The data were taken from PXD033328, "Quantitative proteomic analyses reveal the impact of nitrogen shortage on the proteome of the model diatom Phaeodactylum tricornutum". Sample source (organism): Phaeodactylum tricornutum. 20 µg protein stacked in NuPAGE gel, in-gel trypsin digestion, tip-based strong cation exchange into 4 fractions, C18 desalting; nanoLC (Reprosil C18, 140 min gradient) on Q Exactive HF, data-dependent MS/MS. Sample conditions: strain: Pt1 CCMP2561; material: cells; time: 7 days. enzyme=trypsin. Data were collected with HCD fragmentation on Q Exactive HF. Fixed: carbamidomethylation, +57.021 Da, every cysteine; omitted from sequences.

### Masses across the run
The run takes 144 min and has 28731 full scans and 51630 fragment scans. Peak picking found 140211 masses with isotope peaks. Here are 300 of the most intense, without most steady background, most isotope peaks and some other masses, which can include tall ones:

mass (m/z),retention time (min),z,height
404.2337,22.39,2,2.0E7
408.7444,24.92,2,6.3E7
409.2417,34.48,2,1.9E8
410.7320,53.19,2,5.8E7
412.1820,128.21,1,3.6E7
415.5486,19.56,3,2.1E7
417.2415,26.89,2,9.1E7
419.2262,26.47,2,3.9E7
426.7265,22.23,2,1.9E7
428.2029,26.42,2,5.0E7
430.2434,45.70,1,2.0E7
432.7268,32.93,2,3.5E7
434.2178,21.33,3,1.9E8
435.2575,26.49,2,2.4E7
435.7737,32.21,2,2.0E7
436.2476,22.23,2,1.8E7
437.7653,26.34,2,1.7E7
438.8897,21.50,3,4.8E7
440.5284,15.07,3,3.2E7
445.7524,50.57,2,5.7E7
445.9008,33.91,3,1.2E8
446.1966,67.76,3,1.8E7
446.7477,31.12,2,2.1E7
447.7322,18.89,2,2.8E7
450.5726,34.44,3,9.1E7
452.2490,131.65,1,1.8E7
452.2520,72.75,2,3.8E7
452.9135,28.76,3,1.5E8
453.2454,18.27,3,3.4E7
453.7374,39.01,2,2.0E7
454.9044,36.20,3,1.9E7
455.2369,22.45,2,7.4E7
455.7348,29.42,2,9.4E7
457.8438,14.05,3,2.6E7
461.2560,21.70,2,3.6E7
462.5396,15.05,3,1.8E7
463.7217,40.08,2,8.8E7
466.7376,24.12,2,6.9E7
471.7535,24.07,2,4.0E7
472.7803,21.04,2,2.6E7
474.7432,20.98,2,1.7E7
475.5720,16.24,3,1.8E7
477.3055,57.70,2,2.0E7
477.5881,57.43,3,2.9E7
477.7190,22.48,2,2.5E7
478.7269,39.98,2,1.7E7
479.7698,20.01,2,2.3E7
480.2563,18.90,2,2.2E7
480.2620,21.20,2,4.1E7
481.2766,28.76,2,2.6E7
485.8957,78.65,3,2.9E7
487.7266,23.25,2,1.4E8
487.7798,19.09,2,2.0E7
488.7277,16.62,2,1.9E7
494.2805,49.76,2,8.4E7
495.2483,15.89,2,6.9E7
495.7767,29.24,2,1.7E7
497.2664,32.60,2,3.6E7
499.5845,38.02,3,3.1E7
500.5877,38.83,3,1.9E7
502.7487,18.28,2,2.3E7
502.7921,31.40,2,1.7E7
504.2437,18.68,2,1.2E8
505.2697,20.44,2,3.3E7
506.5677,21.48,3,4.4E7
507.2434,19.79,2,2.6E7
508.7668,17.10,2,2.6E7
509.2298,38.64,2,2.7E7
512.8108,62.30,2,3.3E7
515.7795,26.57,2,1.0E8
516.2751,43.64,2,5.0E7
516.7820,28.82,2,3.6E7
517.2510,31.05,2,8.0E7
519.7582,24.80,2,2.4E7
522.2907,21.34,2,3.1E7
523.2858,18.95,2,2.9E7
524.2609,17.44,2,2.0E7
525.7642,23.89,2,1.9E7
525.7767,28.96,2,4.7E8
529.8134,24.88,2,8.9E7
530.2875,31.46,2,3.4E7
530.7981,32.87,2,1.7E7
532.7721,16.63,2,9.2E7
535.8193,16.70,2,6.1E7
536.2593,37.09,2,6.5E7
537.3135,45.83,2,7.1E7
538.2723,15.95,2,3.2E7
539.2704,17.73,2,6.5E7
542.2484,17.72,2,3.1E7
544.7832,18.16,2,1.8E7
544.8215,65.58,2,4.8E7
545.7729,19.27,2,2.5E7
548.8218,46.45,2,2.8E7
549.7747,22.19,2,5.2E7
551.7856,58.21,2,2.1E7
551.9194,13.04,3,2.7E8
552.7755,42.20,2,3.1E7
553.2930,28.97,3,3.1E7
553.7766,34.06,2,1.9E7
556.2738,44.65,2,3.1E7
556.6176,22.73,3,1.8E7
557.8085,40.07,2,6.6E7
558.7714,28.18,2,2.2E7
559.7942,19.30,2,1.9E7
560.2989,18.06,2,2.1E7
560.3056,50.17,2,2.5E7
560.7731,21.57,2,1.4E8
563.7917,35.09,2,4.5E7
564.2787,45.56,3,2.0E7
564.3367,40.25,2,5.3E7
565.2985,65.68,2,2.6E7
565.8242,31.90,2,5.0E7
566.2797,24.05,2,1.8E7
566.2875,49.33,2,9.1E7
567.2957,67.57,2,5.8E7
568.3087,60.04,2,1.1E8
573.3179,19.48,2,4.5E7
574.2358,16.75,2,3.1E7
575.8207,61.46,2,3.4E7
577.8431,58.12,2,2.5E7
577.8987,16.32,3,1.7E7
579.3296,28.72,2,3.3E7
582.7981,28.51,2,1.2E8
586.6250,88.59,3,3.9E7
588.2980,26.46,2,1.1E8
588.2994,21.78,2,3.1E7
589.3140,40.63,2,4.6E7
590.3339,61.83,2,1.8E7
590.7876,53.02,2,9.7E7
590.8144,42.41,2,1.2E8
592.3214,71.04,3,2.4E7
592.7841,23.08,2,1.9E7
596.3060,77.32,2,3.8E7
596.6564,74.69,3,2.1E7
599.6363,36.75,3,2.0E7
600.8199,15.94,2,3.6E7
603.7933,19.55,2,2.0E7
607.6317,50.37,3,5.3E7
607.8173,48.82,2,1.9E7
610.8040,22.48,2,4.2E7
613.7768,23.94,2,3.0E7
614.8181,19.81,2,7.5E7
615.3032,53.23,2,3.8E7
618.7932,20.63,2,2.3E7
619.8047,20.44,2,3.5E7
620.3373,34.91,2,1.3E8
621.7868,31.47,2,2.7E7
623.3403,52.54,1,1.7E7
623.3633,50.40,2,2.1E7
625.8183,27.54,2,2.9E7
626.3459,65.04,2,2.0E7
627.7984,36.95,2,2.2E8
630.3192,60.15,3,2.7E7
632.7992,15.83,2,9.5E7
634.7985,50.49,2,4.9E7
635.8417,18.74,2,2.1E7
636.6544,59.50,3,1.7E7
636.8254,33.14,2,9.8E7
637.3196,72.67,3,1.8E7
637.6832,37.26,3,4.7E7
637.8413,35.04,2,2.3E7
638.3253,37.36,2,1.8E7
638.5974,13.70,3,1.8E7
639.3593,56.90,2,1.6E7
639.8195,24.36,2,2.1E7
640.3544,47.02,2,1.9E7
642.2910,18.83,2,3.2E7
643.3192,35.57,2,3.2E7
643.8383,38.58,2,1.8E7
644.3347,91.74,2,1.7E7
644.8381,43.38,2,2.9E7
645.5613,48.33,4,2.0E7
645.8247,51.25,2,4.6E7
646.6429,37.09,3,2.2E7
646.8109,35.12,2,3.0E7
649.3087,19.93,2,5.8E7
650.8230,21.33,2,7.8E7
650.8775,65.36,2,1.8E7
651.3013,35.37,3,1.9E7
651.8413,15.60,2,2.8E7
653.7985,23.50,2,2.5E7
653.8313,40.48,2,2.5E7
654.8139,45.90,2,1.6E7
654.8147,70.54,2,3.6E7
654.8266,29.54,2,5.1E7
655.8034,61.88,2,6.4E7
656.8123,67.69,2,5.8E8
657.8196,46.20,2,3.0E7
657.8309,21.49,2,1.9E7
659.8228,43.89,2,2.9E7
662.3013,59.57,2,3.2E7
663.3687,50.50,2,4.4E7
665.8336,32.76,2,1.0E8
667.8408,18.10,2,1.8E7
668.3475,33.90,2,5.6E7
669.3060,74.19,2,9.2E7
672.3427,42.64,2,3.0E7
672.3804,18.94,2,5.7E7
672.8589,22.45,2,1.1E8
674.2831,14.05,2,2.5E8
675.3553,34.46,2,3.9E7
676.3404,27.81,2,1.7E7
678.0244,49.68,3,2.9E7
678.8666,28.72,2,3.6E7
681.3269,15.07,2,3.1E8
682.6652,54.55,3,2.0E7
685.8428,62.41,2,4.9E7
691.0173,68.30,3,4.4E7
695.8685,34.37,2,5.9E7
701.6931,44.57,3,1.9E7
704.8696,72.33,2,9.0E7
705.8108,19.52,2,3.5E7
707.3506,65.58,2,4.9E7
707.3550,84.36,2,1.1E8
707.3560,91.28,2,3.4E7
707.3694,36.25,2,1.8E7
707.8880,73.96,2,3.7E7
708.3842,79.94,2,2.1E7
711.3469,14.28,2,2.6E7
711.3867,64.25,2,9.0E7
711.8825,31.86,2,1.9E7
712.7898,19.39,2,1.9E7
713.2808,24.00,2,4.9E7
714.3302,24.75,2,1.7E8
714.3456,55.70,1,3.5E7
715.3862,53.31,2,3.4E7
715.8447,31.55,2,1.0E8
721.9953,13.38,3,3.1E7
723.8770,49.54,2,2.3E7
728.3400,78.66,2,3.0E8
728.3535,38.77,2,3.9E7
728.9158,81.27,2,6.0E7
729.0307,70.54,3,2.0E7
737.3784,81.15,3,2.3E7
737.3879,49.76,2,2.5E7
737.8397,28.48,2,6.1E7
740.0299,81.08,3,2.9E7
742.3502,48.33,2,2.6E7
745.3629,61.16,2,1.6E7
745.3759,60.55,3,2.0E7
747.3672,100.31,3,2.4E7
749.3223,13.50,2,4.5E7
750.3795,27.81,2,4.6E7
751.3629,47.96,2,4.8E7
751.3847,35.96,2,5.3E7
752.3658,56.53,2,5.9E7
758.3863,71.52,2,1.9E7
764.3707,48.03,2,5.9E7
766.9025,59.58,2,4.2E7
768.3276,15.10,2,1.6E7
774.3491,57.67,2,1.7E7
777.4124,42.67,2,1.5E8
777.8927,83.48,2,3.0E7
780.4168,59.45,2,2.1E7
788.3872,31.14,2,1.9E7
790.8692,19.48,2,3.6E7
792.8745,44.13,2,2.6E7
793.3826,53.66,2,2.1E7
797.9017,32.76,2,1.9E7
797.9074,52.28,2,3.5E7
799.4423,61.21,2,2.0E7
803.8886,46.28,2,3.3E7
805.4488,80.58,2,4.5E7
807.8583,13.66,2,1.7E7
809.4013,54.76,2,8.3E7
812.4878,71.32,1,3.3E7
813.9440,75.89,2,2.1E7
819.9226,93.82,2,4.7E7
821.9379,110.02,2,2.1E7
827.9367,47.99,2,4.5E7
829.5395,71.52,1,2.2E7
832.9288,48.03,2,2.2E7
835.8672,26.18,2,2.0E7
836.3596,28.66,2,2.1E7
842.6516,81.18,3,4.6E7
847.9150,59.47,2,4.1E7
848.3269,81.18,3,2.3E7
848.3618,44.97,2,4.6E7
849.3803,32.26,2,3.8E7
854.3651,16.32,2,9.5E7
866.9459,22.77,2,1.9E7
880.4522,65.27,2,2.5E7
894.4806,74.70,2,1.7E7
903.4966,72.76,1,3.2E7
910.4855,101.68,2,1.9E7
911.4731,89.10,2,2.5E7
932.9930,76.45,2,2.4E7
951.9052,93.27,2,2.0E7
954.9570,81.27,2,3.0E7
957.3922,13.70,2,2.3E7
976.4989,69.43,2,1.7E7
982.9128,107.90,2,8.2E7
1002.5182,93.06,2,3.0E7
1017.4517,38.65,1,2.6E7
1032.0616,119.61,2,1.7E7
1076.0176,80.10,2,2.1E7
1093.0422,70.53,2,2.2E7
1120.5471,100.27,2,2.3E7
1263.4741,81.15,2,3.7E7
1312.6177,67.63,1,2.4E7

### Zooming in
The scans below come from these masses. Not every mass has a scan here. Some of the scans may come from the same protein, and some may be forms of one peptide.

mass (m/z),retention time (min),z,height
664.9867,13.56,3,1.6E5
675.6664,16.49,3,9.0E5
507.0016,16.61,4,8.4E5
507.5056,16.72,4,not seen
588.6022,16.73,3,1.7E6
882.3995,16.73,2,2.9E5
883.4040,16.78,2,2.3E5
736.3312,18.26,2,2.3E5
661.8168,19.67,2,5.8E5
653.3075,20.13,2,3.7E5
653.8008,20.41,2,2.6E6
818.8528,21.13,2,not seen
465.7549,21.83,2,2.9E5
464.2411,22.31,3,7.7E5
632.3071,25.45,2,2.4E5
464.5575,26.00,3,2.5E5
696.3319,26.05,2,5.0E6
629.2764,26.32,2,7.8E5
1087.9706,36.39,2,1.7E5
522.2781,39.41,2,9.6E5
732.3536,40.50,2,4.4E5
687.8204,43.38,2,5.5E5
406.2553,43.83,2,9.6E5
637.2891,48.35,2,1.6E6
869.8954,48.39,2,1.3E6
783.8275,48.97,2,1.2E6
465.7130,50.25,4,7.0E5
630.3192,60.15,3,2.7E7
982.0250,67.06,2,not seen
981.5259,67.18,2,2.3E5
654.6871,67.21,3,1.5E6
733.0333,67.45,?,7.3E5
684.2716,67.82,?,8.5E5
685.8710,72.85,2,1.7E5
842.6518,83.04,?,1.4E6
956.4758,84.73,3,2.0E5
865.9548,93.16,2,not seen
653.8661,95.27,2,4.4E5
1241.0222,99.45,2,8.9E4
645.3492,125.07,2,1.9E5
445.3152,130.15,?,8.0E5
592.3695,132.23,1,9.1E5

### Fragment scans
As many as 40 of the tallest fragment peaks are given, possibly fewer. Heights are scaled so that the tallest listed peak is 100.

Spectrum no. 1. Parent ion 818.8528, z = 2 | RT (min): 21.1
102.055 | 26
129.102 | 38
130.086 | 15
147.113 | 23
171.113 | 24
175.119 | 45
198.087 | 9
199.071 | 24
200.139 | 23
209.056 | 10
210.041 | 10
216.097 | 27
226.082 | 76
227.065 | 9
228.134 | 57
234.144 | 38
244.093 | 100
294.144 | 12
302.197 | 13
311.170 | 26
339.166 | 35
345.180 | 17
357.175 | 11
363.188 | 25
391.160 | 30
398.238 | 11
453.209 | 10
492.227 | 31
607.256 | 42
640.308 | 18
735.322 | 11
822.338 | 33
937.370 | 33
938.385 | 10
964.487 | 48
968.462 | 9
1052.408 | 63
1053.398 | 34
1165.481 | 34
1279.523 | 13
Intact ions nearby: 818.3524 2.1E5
What each peak is: 102.055 a1; 129.102 y1-H2O; 130.086 y1-NH3; 147.113 y1; 200.139 NL-CO internal; 216.097 a2; 226.082 b2-H2O; 227.065 b2-NH3; 228.134 NL internal; 234.144 y2; 244.093 b2; 339.166 b3-H2O; 345.180 y3-H2O; 357.175 b3; 363.188 y3; 453.209 b4-H2O; 492.227 y4; 607.256 y5; 735.322 y6; 822.338 y7; 937.370 y8; 1052.408 y9; 1165.481 y10; 1279.523 y11
Proposed peptide: ENLNLDDSQDEESK via the M+1 peak
Confidence: 99%

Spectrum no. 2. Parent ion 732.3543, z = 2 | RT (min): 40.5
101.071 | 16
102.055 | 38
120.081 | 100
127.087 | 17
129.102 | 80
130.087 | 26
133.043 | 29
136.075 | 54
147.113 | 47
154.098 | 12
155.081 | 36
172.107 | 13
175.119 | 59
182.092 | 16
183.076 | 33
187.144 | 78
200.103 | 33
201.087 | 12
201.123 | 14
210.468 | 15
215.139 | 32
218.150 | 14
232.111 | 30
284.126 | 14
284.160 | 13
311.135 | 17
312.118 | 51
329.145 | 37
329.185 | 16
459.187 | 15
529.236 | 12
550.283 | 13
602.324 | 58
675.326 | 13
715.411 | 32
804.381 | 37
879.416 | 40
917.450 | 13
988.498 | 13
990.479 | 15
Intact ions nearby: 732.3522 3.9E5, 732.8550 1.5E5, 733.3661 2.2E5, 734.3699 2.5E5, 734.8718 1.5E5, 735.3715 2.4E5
What each peak is: 101.071 a1; 102.055 Imm-E; 120.081 Imm-F; 129.102 y1-H2O; 130.087 y1-NH3; 147.113 y1; 172.107 a2; 182.092 b2-H2O; 183.076 b2-NH3; 200.103 b2; 201.087 AE internal; 201.123 y2-NH3; 218.150 y2; 311.135 b3-H2O; 312.118 b3-NH3; 329.145 b3; 329.185 y3-H2O; 459.187 b4-NH3; 529.236 b5-H2O; 675.326 y6; 804.381 y7; 917.450 y8; 988.498 y9
Proposed peptide: QAEFALEEAQEAK
Confidence: 99%

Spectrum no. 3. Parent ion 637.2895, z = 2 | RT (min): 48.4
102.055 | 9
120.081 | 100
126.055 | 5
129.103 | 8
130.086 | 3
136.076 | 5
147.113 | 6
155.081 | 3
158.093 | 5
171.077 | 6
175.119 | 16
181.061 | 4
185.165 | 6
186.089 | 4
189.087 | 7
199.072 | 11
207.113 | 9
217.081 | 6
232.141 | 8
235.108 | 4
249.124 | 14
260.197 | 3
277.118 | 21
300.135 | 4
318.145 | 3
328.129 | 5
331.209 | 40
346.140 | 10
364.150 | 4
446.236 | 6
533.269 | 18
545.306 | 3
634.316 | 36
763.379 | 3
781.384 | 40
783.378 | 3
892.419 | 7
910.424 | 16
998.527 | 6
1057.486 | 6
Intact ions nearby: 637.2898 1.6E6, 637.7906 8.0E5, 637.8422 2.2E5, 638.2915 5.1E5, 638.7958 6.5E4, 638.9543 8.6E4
What each peak is: 102.055 a1; 120.081 Imm-F; 158.093 y1-NH3; 175.119 y1; 189.087 a2; 199.072 b2-H2O; 207.113 SF-CO internal; 217.081 b2; 232.141 y2; 235.108 SF internal; 249.124 FT internal; 277.118 FE internal; 331.209 y3; 346.140 b3-H2O; 364.150 b3; 446.236 y4; 533.269 y5; 634.316 y6; 763.379 y7-H2O; 781.384 y7; 892.419 y8-H2O; 910.424 y8; 1057.486 y9
Proposed peptide: ESFEFTSDVGR
Confidence: 99%

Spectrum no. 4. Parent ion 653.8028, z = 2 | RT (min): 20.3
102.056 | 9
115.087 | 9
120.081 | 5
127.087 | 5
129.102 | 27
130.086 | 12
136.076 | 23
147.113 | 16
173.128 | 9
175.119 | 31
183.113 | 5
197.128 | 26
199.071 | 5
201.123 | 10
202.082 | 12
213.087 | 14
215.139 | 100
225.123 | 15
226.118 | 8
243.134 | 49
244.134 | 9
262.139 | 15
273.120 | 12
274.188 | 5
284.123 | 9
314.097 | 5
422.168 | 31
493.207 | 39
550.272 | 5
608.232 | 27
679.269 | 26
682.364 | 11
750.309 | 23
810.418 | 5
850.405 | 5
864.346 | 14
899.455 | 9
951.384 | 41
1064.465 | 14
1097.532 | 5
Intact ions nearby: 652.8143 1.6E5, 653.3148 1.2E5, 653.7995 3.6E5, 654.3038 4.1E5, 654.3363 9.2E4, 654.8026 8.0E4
What each peak is: 102.056 a1; 129.102 y1-H2O; 130.086 y1-NH3; 147.113 y1; 173.128 IS-CO internal; 183.113 IS-H2O internal; 201.123 IS internal; 202.082 SN internal; 215.139 a2; 225.123 b2-H2O; 243.134 b2; 262.139 y2; 273.120 SNA internal; 422.168 y3; 493.207 y4; 608.232 y5; 679.269 y6; 750.309 y7; 864.346 y8; 951.384 y9; 1064.465 y10
Proposed peptide: ELISNAADACDK
Confidence: 99%

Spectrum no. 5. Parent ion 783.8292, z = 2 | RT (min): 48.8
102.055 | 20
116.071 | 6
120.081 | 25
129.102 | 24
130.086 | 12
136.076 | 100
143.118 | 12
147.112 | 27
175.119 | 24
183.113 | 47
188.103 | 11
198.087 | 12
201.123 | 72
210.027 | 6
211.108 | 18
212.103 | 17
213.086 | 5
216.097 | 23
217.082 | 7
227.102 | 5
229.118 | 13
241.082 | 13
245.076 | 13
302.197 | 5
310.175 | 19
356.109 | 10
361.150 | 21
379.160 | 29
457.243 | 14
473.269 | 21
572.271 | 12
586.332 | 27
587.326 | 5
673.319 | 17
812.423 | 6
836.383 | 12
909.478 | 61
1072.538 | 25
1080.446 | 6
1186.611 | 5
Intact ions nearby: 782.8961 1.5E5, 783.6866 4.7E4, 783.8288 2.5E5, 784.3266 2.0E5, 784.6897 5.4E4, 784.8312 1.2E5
What each peak is: 102.055 a1; 120.081 Imm-F; 129.102 y1-H2O; 130.086 y1-NH3; 136.076 Imm-Y; 147.112 y1; 201.123 a2; 211.108 b2-H2O; 217.082 TD internal; 229.118 b2; 245.076 ED internal; 310.175 y2; 457.243 y3; 572.271 y4; 673.319 y5; 836.383 y6; 1080.446 y8
Proposed peptide: EVEEDEYTDFYK
Confidence: 99%

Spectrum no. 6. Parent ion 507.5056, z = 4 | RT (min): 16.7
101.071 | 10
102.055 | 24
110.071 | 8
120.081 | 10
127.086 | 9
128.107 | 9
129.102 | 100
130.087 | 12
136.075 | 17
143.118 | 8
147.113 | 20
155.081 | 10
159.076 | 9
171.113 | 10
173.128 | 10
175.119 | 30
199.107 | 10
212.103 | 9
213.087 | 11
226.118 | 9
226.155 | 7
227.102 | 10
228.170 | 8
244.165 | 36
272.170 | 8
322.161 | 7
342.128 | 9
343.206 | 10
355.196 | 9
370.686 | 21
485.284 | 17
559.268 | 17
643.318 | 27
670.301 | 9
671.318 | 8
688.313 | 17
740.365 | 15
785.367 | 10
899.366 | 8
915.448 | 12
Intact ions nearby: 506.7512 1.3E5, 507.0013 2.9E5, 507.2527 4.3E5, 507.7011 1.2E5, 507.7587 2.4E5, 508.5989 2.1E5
What each peak is: 102.055 Imm-E; 129.102 y1-H2O; 130.087 y1-NH3; 147.113 y1; 226.155 y2-H2O; 228.170 b2; 244.165 y2; 342.128 PDE internal; 355.196 y3-H2O; 559.268 y5; 670.301 y6-H2O; 688.313 y6; 785.367 y7
Proposed peptide: KVPDEEANKDLPEGEEPK via the M+3 peak
Confidence: 90%

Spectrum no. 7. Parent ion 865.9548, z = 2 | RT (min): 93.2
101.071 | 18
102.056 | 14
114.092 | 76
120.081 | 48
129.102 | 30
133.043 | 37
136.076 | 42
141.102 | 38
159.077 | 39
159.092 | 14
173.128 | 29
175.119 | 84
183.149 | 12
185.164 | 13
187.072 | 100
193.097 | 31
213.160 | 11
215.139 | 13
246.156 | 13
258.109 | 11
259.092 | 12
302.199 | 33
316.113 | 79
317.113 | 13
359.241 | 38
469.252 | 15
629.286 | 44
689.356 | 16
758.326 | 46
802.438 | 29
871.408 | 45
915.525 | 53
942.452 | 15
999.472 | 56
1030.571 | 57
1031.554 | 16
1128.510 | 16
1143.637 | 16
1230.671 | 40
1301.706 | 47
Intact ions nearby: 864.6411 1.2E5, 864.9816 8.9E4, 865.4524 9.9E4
What each peak is: 102.056 Imm-E; 159.077 a2; 175.119 y1; 187.072 b2; 246.156 y2; 259.092 EE internal; 316.113 b3; 359.241 y3; 689.356 y6; 802.438 y7; 915.525 y8; 1143.637 y10; 1230.671 y11; 1301.706 y12
Proposed peptide: GEEIASLDILNTDLAR via the M+1 peak
Confidence: 99%

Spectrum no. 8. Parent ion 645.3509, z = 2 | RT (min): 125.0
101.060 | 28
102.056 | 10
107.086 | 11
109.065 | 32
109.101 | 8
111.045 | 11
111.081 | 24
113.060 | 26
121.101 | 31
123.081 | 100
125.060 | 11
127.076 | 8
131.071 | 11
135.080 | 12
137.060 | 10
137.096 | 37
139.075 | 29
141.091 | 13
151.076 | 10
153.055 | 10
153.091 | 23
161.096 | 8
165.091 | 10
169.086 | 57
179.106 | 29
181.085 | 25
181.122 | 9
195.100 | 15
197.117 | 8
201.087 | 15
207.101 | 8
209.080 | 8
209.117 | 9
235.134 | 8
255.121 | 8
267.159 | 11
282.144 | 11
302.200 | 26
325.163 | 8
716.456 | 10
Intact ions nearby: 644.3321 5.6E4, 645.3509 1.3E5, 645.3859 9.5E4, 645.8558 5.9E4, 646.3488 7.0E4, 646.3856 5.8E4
What each peak is: 102.056 Imm-E; 282.144 b3; 716.456 y6
Proposed peptide: (pyro)-QVAEYLETLLK
Confidence: 60%

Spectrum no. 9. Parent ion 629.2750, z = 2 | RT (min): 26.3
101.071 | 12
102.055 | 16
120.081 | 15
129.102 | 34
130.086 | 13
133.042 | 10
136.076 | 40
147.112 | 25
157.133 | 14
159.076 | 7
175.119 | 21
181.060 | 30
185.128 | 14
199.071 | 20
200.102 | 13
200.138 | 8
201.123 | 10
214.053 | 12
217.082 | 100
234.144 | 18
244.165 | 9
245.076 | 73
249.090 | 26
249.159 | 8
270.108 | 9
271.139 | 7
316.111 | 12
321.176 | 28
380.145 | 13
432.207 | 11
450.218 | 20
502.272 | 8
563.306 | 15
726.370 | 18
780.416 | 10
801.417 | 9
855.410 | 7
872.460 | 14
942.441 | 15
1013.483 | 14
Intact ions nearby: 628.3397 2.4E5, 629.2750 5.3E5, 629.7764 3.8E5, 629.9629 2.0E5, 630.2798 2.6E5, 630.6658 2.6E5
What each peak is: 102.055 Imm-E; 129.102 y1-H2O; 130.086 y1-NH3; 136.076 Imm-Y; 147.112 y1; 159.076 AS internal; 217.082 a2; 234.144 y2; 245.076 b2; 316.111 b3; 321.176 y3; 380.145 SEY internal; 432.207 y4-H2O; 450.218 y4; 563.306 y5; 726.370 y6; 855.410 y7; 942.441 y8; 1013.483 y9
Proposed peptide: DEASEYLESSK
Confidence: 99%

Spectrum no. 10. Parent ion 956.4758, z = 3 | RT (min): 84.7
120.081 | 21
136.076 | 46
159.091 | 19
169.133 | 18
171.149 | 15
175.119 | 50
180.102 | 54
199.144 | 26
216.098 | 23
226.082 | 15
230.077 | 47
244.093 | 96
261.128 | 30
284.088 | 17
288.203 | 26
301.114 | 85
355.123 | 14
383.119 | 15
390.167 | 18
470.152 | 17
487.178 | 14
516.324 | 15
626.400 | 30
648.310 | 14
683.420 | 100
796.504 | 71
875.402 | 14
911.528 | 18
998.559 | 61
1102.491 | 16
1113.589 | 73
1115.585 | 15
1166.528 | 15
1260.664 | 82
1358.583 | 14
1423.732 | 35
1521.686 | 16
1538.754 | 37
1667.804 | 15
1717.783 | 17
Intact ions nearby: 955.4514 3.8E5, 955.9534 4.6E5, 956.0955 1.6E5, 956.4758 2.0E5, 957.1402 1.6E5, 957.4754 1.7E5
What each peak is: 136.076 Imm-Y; 171.149 a2; 175.119 y1; 199.144 b2; 648.310 y5; 875.402 y8-CH4SO; 1166.528 y11-CH4SO; 1358.583 y12
Proposed peptide: VVISDQLTDSPAALVQGAYGM(ox)SPTM(ox)QR
Confidence: 60%

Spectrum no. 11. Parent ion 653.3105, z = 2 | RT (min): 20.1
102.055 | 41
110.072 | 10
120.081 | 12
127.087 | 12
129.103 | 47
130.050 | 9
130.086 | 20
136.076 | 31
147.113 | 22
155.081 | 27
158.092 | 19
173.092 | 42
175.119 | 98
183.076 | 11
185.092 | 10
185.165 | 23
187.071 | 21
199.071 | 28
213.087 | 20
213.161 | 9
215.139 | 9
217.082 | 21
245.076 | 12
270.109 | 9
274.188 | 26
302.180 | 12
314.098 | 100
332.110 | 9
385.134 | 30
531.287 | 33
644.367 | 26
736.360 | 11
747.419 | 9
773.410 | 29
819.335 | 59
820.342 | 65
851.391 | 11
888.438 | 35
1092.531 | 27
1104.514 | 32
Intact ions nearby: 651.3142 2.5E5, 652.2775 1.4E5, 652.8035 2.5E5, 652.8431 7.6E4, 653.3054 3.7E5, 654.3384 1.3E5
What each peak is: 102.055 a1; 158.092 y1-NH3; 173.092 a2; 175.119 y1; 183.076 b2-H2O; 270.109 b3-H2O; 274.188 y2; 314.098 SED-H2O internal; 332.110 SED internal; 531.287 y4; 644.367 y5; 773.410 y6; 888.438 y7; 1104.514 y9
Proposed peptide: EASEDEIQEVR via the M+1 peak
Confidence: 90%

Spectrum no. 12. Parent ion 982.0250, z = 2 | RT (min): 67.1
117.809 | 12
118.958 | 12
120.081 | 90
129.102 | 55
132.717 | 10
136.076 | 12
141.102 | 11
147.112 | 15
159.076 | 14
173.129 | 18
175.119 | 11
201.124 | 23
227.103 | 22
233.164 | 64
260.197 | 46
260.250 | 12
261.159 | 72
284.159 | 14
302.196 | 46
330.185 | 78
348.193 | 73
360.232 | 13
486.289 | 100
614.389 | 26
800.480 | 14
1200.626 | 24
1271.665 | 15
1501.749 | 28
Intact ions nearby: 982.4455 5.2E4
What each peak is: 120.081 Imm-F; 129.102 y1-H2O; 147.112 y1; 173.129 LS-CO internal; 201.124 LS internal; 227.103 PE internal; 233.164 a2; 260.197 y2; 261.159 b2; 330.185 b3-H2O; 348.193 b3; 486.289 y4; 614.389 y5; 800.480 y7; 1200.626 y11; 1271.665 y12; 1501.749 y14
Proposed peptide: FLSITEAGEDVSVKPEIK via the M+1 peak
Confidence: 99%

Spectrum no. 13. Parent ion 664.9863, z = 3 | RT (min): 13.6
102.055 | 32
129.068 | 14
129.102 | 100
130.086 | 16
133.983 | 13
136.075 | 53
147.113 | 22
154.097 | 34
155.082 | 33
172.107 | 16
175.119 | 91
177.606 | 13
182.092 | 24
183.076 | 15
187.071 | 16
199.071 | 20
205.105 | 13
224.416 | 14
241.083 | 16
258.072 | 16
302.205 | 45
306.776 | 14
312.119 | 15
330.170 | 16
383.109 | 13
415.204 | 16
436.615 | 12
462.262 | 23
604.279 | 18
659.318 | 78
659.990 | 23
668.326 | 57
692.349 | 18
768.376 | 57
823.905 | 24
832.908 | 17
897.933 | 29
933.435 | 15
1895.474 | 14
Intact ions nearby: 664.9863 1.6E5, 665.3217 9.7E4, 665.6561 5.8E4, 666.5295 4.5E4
What each peak is: 102.055 Imm-E; 172.107 a2; 175.119 y1; 182.092 b2-H2O; 183.076 b2-NH3; 312.119 b3-NH3; 462.262 y4; 604.279 y10^2+; 659.318 parent-NH3^3+; 668.326 y11^2+; 692.349 y6; 768.376 y13^2+; 823.905 y14-H2O^2+; 832.908 y14^2+
Proposed peptide: QAEESLKERDDTETSVR
Confidence: 90%

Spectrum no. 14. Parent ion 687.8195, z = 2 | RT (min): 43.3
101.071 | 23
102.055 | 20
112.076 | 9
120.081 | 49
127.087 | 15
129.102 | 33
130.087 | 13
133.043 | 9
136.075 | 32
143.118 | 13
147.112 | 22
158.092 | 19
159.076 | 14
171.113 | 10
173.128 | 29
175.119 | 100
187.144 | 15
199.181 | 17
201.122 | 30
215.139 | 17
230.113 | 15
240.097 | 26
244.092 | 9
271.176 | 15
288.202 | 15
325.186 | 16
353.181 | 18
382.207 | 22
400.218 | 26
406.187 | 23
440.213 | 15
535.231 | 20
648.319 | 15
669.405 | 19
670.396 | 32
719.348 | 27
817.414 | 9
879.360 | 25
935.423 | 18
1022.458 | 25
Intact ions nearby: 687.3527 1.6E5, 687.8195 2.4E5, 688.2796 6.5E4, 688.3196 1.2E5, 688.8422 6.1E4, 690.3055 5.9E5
What each peak is: 101.071 Imm-Q; 102.055 Imm-E; 133.043 Imm-C(cam); 158.092 y1-NH3; 175.119 y1; 240.097 b2; 325.186 a3; 353.181 b3; 406.187 y3; 440.213 b4; 535.231 y4; 648.319 y5; 719.348 y6; 935.423 y8; 1022.458 y9
Proposed peptide: (pyro)-QQISSEALEACR
Confidence: 99%

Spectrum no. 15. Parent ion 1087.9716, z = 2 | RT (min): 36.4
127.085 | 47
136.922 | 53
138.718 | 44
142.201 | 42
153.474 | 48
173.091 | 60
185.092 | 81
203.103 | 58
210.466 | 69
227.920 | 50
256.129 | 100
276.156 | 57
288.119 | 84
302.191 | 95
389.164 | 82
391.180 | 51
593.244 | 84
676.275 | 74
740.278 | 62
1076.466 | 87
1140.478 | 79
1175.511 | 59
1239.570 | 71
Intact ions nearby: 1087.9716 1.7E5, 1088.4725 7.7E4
What each peak is: 173.091 TA internal; 185.092 b2-H2O; 203.103 b2; 256.129 b3-H2O; 276.156 y2; 288.119 TAD internal; 389.164 b4; 391.180 y3; 593.244 y5; 676.275 y6-CH4SO; 740.278 y6; 1140.478 y10
Proposed peptide: TTADSTSAEAVTAEVM(ox)SDDEK via the M+1 peak
Confidence: 90%

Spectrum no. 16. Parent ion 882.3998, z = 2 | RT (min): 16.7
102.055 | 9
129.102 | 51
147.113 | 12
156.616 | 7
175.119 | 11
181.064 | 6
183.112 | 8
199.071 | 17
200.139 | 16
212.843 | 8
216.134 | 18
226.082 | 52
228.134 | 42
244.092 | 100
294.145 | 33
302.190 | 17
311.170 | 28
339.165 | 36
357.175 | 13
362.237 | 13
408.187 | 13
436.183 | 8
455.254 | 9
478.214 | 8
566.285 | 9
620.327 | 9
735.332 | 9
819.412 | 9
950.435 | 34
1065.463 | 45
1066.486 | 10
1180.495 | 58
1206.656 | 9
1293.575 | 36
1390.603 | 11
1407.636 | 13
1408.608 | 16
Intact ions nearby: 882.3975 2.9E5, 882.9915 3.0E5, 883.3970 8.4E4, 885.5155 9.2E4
What each peak is: 102.055 a1; 129.102 y1-H2O; 147.113 y1; 200.139 NL-CO internal; 216.134 SK internal; 226.082 b2-H2O; 228.134 NL internal; 244.092 b2; 339.165 b3-H2O; 357.175 b3; 362.237 y3; 566.285 b5-H2O; 620.327 y5; 950.435 y8; 1065.463 y9; 1180.495 y10; 1293.575 y11; 1390.603 y12-NH3; 1407.636 y12
Proposed peptide: ENLNLDDSQDEESKK
Confidence: 99%

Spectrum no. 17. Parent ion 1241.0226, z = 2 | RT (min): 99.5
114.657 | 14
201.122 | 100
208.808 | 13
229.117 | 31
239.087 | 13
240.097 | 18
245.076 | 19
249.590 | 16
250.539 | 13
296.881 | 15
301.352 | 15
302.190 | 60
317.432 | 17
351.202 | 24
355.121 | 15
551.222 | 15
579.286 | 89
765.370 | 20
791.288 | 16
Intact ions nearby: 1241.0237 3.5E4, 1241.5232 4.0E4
What each peak is: 201.122 a2; 229.117 b2; 245.076 DE internal; 351.202 y3; 579.286 y5; 765.370 y6
Proposed peptide: DIEQDEDEGQYVM(ox)FWNNFGK via the M+1 peak
Confidence: 60%

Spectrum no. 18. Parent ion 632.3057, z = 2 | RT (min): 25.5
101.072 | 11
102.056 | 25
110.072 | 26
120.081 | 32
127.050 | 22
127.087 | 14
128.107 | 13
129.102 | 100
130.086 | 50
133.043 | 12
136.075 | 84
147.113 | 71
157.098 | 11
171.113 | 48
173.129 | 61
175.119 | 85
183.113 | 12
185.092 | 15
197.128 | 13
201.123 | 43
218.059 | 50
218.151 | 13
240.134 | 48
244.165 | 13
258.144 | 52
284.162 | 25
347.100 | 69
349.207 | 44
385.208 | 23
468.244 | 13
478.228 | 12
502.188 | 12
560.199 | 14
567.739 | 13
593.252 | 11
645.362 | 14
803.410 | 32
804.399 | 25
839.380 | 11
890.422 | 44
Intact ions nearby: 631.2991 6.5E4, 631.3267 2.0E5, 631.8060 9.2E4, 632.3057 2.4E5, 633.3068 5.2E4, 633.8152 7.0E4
What each peak is: 102.056 Imm-E; 129.102 y1-H2O; 130.086 y1-NH3; 133.043 a1; 147.113 y1; 218.059 b2; 347.100 b3; 645.362 y6; 803.410 y8
Proposed peptide: CGELSADGNIVK via the M+1 peak
Confidence: 80%

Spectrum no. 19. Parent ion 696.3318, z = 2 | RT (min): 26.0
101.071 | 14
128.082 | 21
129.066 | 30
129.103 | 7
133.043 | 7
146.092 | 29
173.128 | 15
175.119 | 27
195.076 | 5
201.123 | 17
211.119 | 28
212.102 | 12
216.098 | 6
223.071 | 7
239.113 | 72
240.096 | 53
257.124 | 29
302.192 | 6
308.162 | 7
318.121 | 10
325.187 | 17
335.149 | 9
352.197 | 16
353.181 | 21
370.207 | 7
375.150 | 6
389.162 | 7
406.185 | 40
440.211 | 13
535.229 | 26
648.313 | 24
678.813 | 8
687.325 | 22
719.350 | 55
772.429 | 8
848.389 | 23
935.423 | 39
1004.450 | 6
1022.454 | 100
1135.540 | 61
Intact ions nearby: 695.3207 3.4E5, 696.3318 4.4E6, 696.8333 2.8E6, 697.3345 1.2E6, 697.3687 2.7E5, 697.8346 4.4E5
Compared with scan 14, this peptide measures about 17.02 Da heavier. Shared peaks include scan 14's y1, y3, y4, y5, y6, y8 and y9. Shifted by that mass: that scan's b2 to 257.124, b3 to 370.207.
What each peak is: 101.071 a1; 133.043 Imm-C(cam); 173.128 IS-CO internal; 175.119 y1; 201.123 IS internal; 239.113 b2-H2O; 240.096 b2-NH3; 257.124 b2; 318.121 y2-NH3; 335.149 y2; 352.197 b3-H2O; 353.181 b3-NH3; 370.207 b3; 375.150 SSEA internal; 389.162 y3-NH3; 406.185 y3; 440.211 b4-NH3; 535.229 y4; 648.313 y5; 687.325 parent-H2O^2+; 719.350 y6; 848.389 y7; 935.423 y8; 1004.450 y9-H2O; 1022.454 y9; 1135.540 y10
Proposed peptide: QQISSEALEACR
Confidence: 99%

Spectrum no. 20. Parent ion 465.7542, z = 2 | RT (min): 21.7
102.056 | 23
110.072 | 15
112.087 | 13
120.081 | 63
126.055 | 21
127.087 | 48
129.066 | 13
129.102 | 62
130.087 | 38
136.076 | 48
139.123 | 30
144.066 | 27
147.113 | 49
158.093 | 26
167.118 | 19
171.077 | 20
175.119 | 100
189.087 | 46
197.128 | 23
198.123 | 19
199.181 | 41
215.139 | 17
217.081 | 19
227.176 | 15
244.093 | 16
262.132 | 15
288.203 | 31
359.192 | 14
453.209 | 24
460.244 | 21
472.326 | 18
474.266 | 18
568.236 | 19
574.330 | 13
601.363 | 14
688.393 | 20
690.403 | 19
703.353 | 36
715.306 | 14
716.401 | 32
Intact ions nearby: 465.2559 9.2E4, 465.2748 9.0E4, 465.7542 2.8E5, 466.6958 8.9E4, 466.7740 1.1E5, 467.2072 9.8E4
What each peak is: 102.056 Imm-E; 112.087 Imm-R-NH3; 158.093 y1-NH3; 175.119 y1; 288.203 y2; 474.266 y4; 688.393 y6
Proposed peptide: NQTLGELR
Confidence: 70%

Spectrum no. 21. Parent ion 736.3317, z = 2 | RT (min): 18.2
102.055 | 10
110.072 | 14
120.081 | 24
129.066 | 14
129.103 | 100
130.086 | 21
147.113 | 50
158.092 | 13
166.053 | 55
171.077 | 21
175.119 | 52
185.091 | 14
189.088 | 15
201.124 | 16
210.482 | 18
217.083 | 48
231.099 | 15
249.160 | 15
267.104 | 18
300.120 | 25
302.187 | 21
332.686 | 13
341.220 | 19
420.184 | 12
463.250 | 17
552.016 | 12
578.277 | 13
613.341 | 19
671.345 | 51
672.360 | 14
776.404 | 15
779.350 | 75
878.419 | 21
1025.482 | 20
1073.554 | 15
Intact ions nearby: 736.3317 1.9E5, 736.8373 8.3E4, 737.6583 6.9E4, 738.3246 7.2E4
What each peak is: 102.055 Imm-E; 120.081 Imm-F; 129.103 y1-H2O; 130.086 y1-NH3; 147.113 y1; 189.088 a2; 217.083 b2; 300.120 b3-H2O; 463.250 y4; 578.277 y5; 779.350 y7; 878.419 y8; 1025.482 y9
Proposed peptide: TDTEFVSNDTNTK
Confidence: 99%

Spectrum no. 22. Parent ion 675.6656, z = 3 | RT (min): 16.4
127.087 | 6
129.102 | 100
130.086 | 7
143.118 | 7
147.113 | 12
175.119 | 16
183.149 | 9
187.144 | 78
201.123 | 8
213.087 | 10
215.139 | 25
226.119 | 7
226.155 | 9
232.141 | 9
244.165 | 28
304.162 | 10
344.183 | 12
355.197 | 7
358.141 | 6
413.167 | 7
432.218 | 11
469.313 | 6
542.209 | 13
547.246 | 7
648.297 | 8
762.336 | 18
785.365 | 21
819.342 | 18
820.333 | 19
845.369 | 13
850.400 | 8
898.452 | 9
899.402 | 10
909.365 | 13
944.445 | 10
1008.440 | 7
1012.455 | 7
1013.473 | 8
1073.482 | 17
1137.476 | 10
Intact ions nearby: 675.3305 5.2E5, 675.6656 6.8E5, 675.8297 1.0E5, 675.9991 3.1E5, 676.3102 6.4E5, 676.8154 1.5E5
What each peak is: 129.102 y1-H2O; 130.086 y1-NH3; 147.113 y1; 226.155 y2-H2O; 244.165 y2; 355.197 y3-H2O; 785.365 y7; 898.452 y8; 1013.473 y9
Proposed peptide: KVPDEEANKDLPEGEEPK via the M+1 peak
Confidence: 80%
Lower-ranked matches: KVPDEEAN(deam)KDLPEGEEPK - 10%
A deamidated peptide is hard to tell from a heavier isotope of the unmodified one.

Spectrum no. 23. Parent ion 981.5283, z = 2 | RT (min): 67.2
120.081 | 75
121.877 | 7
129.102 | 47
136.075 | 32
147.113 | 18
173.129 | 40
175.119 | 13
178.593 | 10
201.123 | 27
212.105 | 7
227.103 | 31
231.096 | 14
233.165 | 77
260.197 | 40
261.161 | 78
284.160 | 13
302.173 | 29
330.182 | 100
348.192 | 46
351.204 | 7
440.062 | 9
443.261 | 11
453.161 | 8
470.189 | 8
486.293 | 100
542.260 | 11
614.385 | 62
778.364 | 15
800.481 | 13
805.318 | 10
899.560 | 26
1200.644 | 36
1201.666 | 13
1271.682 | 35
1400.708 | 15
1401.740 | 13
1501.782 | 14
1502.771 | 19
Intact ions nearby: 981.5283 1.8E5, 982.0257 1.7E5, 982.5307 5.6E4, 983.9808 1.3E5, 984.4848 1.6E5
What each peak is: 120.081 Imm-F; 129.102 y1-H2O; 147.113 y1; 173.129 LS-CO internal; 201.123 LS internal; 227.103 PE internal; 231.096 TE internal; 233.165 a2; 260.197 y2; 261.161 b2; 284.160 SIT-H2O internal; 302.173 SIT internal; 330.182 b3-H2O; 348.192 b3; 443.261 b4-H2O; 486.293 y4; 614.385 y5; 800.481 y7; 899.560 y8; 1200.644 y11; 1271.682 y12; 1400.708 y13; 1501.782 y14
Proposed peptide: FLSITEAGEDVSVKPEIK
Confidence: 99%

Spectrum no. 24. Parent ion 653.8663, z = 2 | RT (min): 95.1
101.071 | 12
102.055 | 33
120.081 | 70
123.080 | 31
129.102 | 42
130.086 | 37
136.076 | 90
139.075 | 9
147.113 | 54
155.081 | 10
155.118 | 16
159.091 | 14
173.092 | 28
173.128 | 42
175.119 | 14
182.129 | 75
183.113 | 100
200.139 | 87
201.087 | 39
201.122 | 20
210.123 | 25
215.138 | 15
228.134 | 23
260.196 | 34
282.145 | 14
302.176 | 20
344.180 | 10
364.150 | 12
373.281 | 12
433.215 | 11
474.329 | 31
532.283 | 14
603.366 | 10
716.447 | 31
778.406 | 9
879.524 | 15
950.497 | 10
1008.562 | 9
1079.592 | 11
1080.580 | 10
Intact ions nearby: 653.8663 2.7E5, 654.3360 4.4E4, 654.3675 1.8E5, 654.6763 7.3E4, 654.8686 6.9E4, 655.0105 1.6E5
What each peak is: 101.071 a1; 102.055 Imm-E; 129.102 y1-H2O; 130.086 y1-NH3; 136.076 Imm-Y; 147.113 y1; 173.092 AE-CO internal; 200.139 a2; 201.087 AE internal; 210.123 b2-H2O; 215.138 TL internal; 228.134 b2; 260.196 y2; 282.145 b3-NH3; 344.180 LET internal; 364.150 AEY internal; 373.281 y3; 474.329 y4; 603.366 y5; 716.447 y6; 879.524 y7; 1008.562 y8; 1079.592 y9
Proposed peptide: QVAEYLETLLK
Confidence: 99%

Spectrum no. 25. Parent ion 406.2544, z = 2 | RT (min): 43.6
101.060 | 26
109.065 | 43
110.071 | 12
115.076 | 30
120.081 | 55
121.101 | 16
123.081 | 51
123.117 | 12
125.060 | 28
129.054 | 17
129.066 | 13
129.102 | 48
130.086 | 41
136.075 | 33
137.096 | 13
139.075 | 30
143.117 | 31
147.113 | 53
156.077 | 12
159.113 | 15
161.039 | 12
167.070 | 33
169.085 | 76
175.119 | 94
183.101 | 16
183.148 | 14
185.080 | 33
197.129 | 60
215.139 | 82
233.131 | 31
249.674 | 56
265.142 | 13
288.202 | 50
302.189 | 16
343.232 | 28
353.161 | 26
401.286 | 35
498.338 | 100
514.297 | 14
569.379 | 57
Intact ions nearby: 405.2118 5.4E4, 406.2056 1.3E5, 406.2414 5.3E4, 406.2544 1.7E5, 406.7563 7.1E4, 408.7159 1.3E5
What each peak is: 175.119 y1; 215.139 a2; 249.674 y4^2+; 288.202 y2; 401.286 y3; 498.338 y4; 569.379 y5
Proposed peptide: EIAPLLR
Confidence: 98%

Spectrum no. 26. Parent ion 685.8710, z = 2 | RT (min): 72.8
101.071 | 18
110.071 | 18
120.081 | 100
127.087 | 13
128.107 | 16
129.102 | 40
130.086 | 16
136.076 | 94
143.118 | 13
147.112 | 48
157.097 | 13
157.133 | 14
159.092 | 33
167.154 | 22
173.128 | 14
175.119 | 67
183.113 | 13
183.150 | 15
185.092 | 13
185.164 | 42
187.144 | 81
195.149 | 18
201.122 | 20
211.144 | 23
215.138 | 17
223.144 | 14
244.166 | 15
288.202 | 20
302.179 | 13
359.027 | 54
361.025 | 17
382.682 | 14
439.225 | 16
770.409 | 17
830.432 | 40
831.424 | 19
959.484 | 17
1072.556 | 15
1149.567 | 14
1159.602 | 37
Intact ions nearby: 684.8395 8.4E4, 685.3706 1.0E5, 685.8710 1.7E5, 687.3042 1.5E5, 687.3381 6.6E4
What each peak is: 101.071 Imm-Q; 175.119 y1; 183.150 a2; 211.144 b2; 288.202 y2; 830.432 y7; 959.484 y8; 1072.556 y9; 1159.602 y10
Proposed peptide: LPSLEGDLQEIR via the M+1 peak
Confidence: 99%

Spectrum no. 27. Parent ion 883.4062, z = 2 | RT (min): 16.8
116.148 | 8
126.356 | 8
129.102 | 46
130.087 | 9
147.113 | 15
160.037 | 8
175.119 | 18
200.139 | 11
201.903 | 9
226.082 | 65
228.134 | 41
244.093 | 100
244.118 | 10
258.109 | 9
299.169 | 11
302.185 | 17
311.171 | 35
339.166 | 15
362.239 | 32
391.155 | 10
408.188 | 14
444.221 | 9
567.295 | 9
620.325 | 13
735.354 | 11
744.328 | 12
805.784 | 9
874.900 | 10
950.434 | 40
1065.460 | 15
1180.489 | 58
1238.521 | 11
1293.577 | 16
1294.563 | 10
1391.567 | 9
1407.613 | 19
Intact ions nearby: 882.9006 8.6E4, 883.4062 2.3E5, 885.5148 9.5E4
What each peak is: 129.102 y1-H2O; 130.087 y1-NH3; 147.113 y1; 200.139 NL-CO internal; 226.082 b2-H2O; 228.134 NL internal; 244.093 b2; 339.166 b3-H2O; 362.239 y3; 620.325 y5; 735.354 y6; 950.434 y8; 1065.460 y9; 1180.489 y10; 1293.577 y11; 1407.613 y12
Proposed peptide: ENLNLDDSQDEESKK via the M+2 peak
Confidence: 99%

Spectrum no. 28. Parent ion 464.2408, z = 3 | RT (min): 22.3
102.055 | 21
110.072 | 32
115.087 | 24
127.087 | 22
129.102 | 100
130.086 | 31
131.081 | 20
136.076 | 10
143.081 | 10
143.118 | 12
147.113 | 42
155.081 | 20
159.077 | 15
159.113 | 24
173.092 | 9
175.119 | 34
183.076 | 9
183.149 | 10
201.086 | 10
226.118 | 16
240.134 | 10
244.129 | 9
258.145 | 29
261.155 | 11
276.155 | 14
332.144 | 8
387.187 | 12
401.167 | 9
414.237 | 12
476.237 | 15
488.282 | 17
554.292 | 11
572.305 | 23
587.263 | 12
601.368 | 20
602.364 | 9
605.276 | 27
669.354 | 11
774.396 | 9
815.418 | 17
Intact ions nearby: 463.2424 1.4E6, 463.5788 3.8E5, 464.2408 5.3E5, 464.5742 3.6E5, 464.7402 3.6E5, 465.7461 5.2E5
What each peak is: 102.055 Imm-E; 110.072 Imm-H; 175.119 y1; 488.282 y4; 601.368 y5
Proposed peptide: DTHEAHVIEAIR
Confidence: 90%
Likely also present: ASGLKDPIEAEEK/3 at m/z 462.91, with 147.113 y1; 159.077 b2; 276.155 y2; 476.237 y4; 572.305 b6; 605.276 y5; 669.354 b7; 815.418 y7

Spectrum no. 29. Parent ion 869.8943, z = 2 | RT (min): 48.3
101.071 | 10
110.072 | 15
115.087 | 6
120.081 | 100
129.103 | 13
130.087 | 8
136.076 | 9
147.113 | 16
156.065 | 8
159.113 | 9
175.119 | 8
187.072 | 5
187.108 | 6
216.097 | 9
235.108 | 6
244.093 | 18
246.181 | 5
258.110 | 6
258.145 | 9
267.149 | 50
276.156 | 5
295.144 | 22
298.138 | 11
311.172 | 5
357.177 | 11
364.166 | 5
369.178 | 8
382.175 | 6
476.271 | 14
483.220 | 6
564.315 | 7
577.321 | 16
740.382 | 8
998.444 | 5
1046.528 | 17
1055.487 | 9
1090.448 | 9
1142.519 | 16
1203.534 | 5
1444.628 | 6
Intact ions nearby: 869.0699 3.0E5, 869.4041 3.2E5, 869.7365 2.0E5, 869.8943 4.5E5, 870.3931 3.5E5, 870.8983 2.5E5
What each peak is: 101.071 Imm-Q; 120.081 Imm-F; 129.103 y1-H2O; 130.087 y1-NH3; 136.076 Imm-Y; 147.113 y1; 187.072 GE internal; 216.097 SQ internal; 235.108 FS internal; 258.145 y2-H2O; 267.149 a2; 276.156 y2; 295.144 b2; 364.166 b3-H2O; 382.175 b3; 476.271 y4; 577.321 y5; 740.382 y6; 1055.487 y9; 1142.519 y10
Proposed peptide: FFSSQSGEEYTSLEK
Confidence: 99%

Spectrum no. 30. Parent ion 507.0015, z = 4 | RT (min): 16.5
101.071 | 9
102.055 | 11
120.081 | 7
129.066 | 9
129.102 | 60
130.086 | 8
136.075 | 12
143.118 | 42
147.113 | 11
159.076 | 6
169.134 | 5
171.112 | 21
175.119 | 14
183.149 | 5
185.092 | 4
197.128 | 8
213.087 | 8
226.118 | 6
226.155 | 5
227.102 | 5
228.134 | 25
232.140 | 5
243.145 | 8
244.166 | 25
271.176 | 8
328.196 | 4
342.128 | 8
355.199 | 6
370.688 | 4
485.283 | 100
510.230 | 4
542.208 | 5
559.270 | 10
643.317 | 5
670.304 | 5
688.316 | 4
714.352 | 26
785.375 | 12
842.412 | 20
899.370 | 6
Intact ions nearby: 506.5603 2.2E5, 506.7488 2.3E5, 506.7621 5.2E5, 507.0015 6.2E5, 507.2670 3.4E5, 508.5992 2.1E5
What each peak is: 102.055 Imm-E; 129.102 y1-H2O; 130.086 y1-NH3; 147.113 y1; 226.155 y2-H2O; 244.166 y2; 355.199 y3-H2O; 559.270 y5; 670.304 y6-H2O; 688.316 y6; 785.375 y7
Proposed peptide: KVPDEEANKDLPEGEEPK via the M+1 peak
Confidence: 90%

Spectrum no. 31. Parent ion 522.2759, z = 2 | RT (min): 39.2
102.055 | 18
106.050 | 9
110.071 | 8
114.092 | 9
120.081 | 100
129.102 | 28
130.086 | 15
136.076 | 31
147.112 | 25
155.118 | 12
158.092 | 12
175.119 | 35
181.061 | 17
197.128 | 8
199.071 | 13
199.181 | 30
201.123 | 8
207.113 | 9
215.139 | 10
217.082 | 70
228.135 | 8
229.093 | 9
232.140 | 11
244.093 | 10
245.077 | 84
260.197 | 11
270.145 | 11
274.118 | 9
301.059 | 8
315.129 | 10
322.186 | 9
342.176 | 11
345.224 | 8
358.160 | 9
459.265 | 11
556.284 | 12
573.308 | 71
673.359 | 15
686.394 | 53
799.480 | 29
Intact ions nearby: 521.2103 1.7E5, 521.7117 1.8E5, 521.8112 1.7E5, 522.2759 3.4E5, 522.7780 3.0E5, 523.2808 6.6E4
What each peak is: 102.055 Imm-E; 158.092 y1-NH3; 175.119 y1; 217.082 a2; 228.135 IN internal; 229.093 NN internal; 232.140 y2; 245.077 b2; 342.176 INN internal; 345.224 y3; 358.160 b3; 459.265 y4; 556.284 y5-NH3; 573.308 y5; 686.394 y6; 799.480 y7
Proposed peptide: DELINNLGR
Confidence: 99%

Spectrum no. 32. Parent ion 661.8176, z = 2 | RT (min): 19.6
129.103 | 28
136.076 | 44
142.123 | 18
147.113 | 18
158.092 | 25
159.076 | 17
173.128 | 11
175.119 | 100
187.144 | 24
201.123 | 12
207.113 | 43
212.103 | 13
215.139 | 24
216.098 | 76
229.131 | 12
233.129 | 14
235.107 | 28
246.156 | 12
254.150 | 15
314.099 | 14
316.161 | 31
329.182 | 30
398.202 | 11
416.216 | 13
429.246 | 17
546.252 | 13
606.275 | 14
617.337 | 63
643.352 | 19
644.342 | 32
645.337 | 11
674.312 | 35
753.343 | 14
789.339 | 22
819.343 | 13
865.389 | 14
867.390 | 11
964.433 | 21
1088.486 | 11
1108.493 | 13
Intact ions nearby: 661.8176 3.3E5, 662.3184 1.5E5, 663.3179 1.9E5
What each peak is: nothing assigned
Proposed peptide: unassigned

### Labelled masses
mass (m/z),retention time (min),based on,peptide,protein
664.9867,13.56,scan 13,QAEESLKERDDTETSVR,Pt-MAD1
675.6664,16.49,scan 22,KVPDEEANKDLPEGEEPK via the M+1 peak (uncertain),HSP90
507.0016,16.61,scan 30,KVPDEEANKDLPEGEEPK via the M+1 peak,HSP90
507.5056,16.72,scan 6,KVPDEEANKDLPEGEEPK via the M+3 peak,HSP90
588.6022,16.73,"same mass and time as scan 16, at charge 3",ENLNLDDSQDEESKK,HSP90
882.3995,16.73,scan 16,ENLNLDDSQDEESKK,HSP90
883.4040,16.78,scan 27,ENLNLDDSQDEESKK via the M+2 peak,HSP90
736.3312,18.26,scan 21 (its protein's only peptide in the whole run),TDTEFVSNDTNTK,FAD dependent oxidoreductase domain-containing protein (A0A8J9SUK9) (rests on one peptide)
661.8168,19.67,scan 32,unassigned,-
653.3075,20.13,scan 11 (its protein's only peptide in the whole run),EASEDEIQEVR via the M+1 peak,FAD dependent oxidoreductase domain-containing protein (A0A8J9SUK9) (rests on one peptide)
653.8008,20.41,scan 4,ELISNAADACDK,HSP90
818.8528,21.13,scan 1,ENLNLDDSQDEESK via the M+1 peak,HSP90
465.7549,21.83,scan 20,NQTLGELR (uncertain),"Pt-MAD1, if the peptide is right"
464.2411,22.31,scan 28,DTHEAHVIEAIR,60S ribosomal protein L10 (A0A8J9TUZ2)
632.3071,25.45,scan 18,CGELSADGNIVK via the M+1 peak (uncertain),"60S ribosomal protein L10 (A0A8J9TUZ2), if the peptide is right"
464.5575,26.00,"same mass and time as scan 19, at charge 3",QQISSEALEACR,60S ribosomal protein L10 (A0A8J9TUZ2)
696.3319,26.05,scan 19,QQISSEALEACR,60S ribosomal protein L10 (A0A8J9TUZ2)
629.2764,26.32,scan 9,DEASEYLESSK,HSP90
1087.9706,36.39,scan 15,TTADSTSAEAVTAEVM(ox)SDDEK via the M+1 peak,HSP90
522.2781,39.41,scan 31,DELINNLGR,HSP90
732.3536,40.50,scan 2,QAEFALEEAQEAK,Pt-MAD1
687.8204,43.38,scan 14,(pyro)-QQISSEALEACR,60S ribosomal protein L10 (A0A8J9TUZ2)
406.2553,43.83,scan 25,EIAPLLR,HSP90
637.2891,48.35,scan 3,ESFEFTSDVGR,HSP90
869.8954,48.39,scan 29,FFSSQSGEEYTSLEK,HSP90
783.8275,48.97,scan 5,EVEEDEYTDFYK,HSP90
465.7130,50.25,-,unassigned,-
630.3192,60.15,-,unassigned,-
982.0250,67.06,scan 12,FLSITEAGEDVSVKPEIK via the M+1 peak,HSP90
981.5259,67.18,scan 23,FLSITEAGEDVSVKPEIK,HSP90
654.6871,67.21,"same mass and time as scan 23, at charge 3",FLSITEAGEDVSVKPEIK,HSP90
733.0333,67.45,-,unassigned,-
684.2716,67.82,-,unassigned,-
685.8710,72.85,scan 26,LPSLEGDLQEIR via the M+1 peak,Pt-MAD1
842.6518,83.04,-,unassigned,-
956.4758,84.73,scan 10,VVISDQLTDSPAALVQGAYGM(ox)SPTM(ox)QR (uncertain),"HSP90, if the peptide is right"
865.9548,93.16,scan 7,GEEIASLDILNTDLAR via the M+1 peak,Pt-MAD1
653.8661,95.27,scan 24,QVAEYLETLLK,HSP90
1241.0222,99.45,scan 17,DIEQDEDEGQYVM(ox)FWNNFGK via the M+1 peak (uncertain),"HSP90, if the peptide is right"
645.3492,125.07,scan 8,(pyro)-QVAEYLETLLK (uncertain),"HSP90, if the peptide is right"
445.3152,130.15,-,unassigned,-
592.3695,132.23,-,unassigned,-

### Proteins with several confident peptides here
- Scans 1, 3, 4, 5, 6, 9, 12, 15, 16, 22, 23, 24, 25, 27, 29, 30 and 31: 13 peptides of Heat shock protein Hsp90 (HSP90, B7GEF7). These scans cover residues 59-69, 88-99, 102-119, 141-149, 236-246, 273-290, 317-328, 477-498, 566-580, 591-601 and 757-777 of its 780 residues. Scans 8, 10 and 17 may belong here too.
- Scans 2, 7, 13 and 26: 4 peptides of Mitotic spindle assembly checkpoint protein (Pt-MAD1, B7G3F6). These scans cover residues 82-94, 153-169, 258-269 and 610-625 of its 1315 residues. Scan 20 may belong here too.
- Scans 11 and 21: 2 peptides of FAD dependent oxidoreductase domain-containing protein (PTTT1_LOCUS19181, A0A8J9SUK9). These scans cover residues 27-39 and 335-345 of its 452 residues.
- Scans 14, 19 and 28: 2 peptides of 60S ribosomal protein L10 (PTTT1_LOCUS41520, A0A8J9TUZ2). These scans cover residues 58-69 and 142-153 of its 217 residues. Scan 18 may belong here too.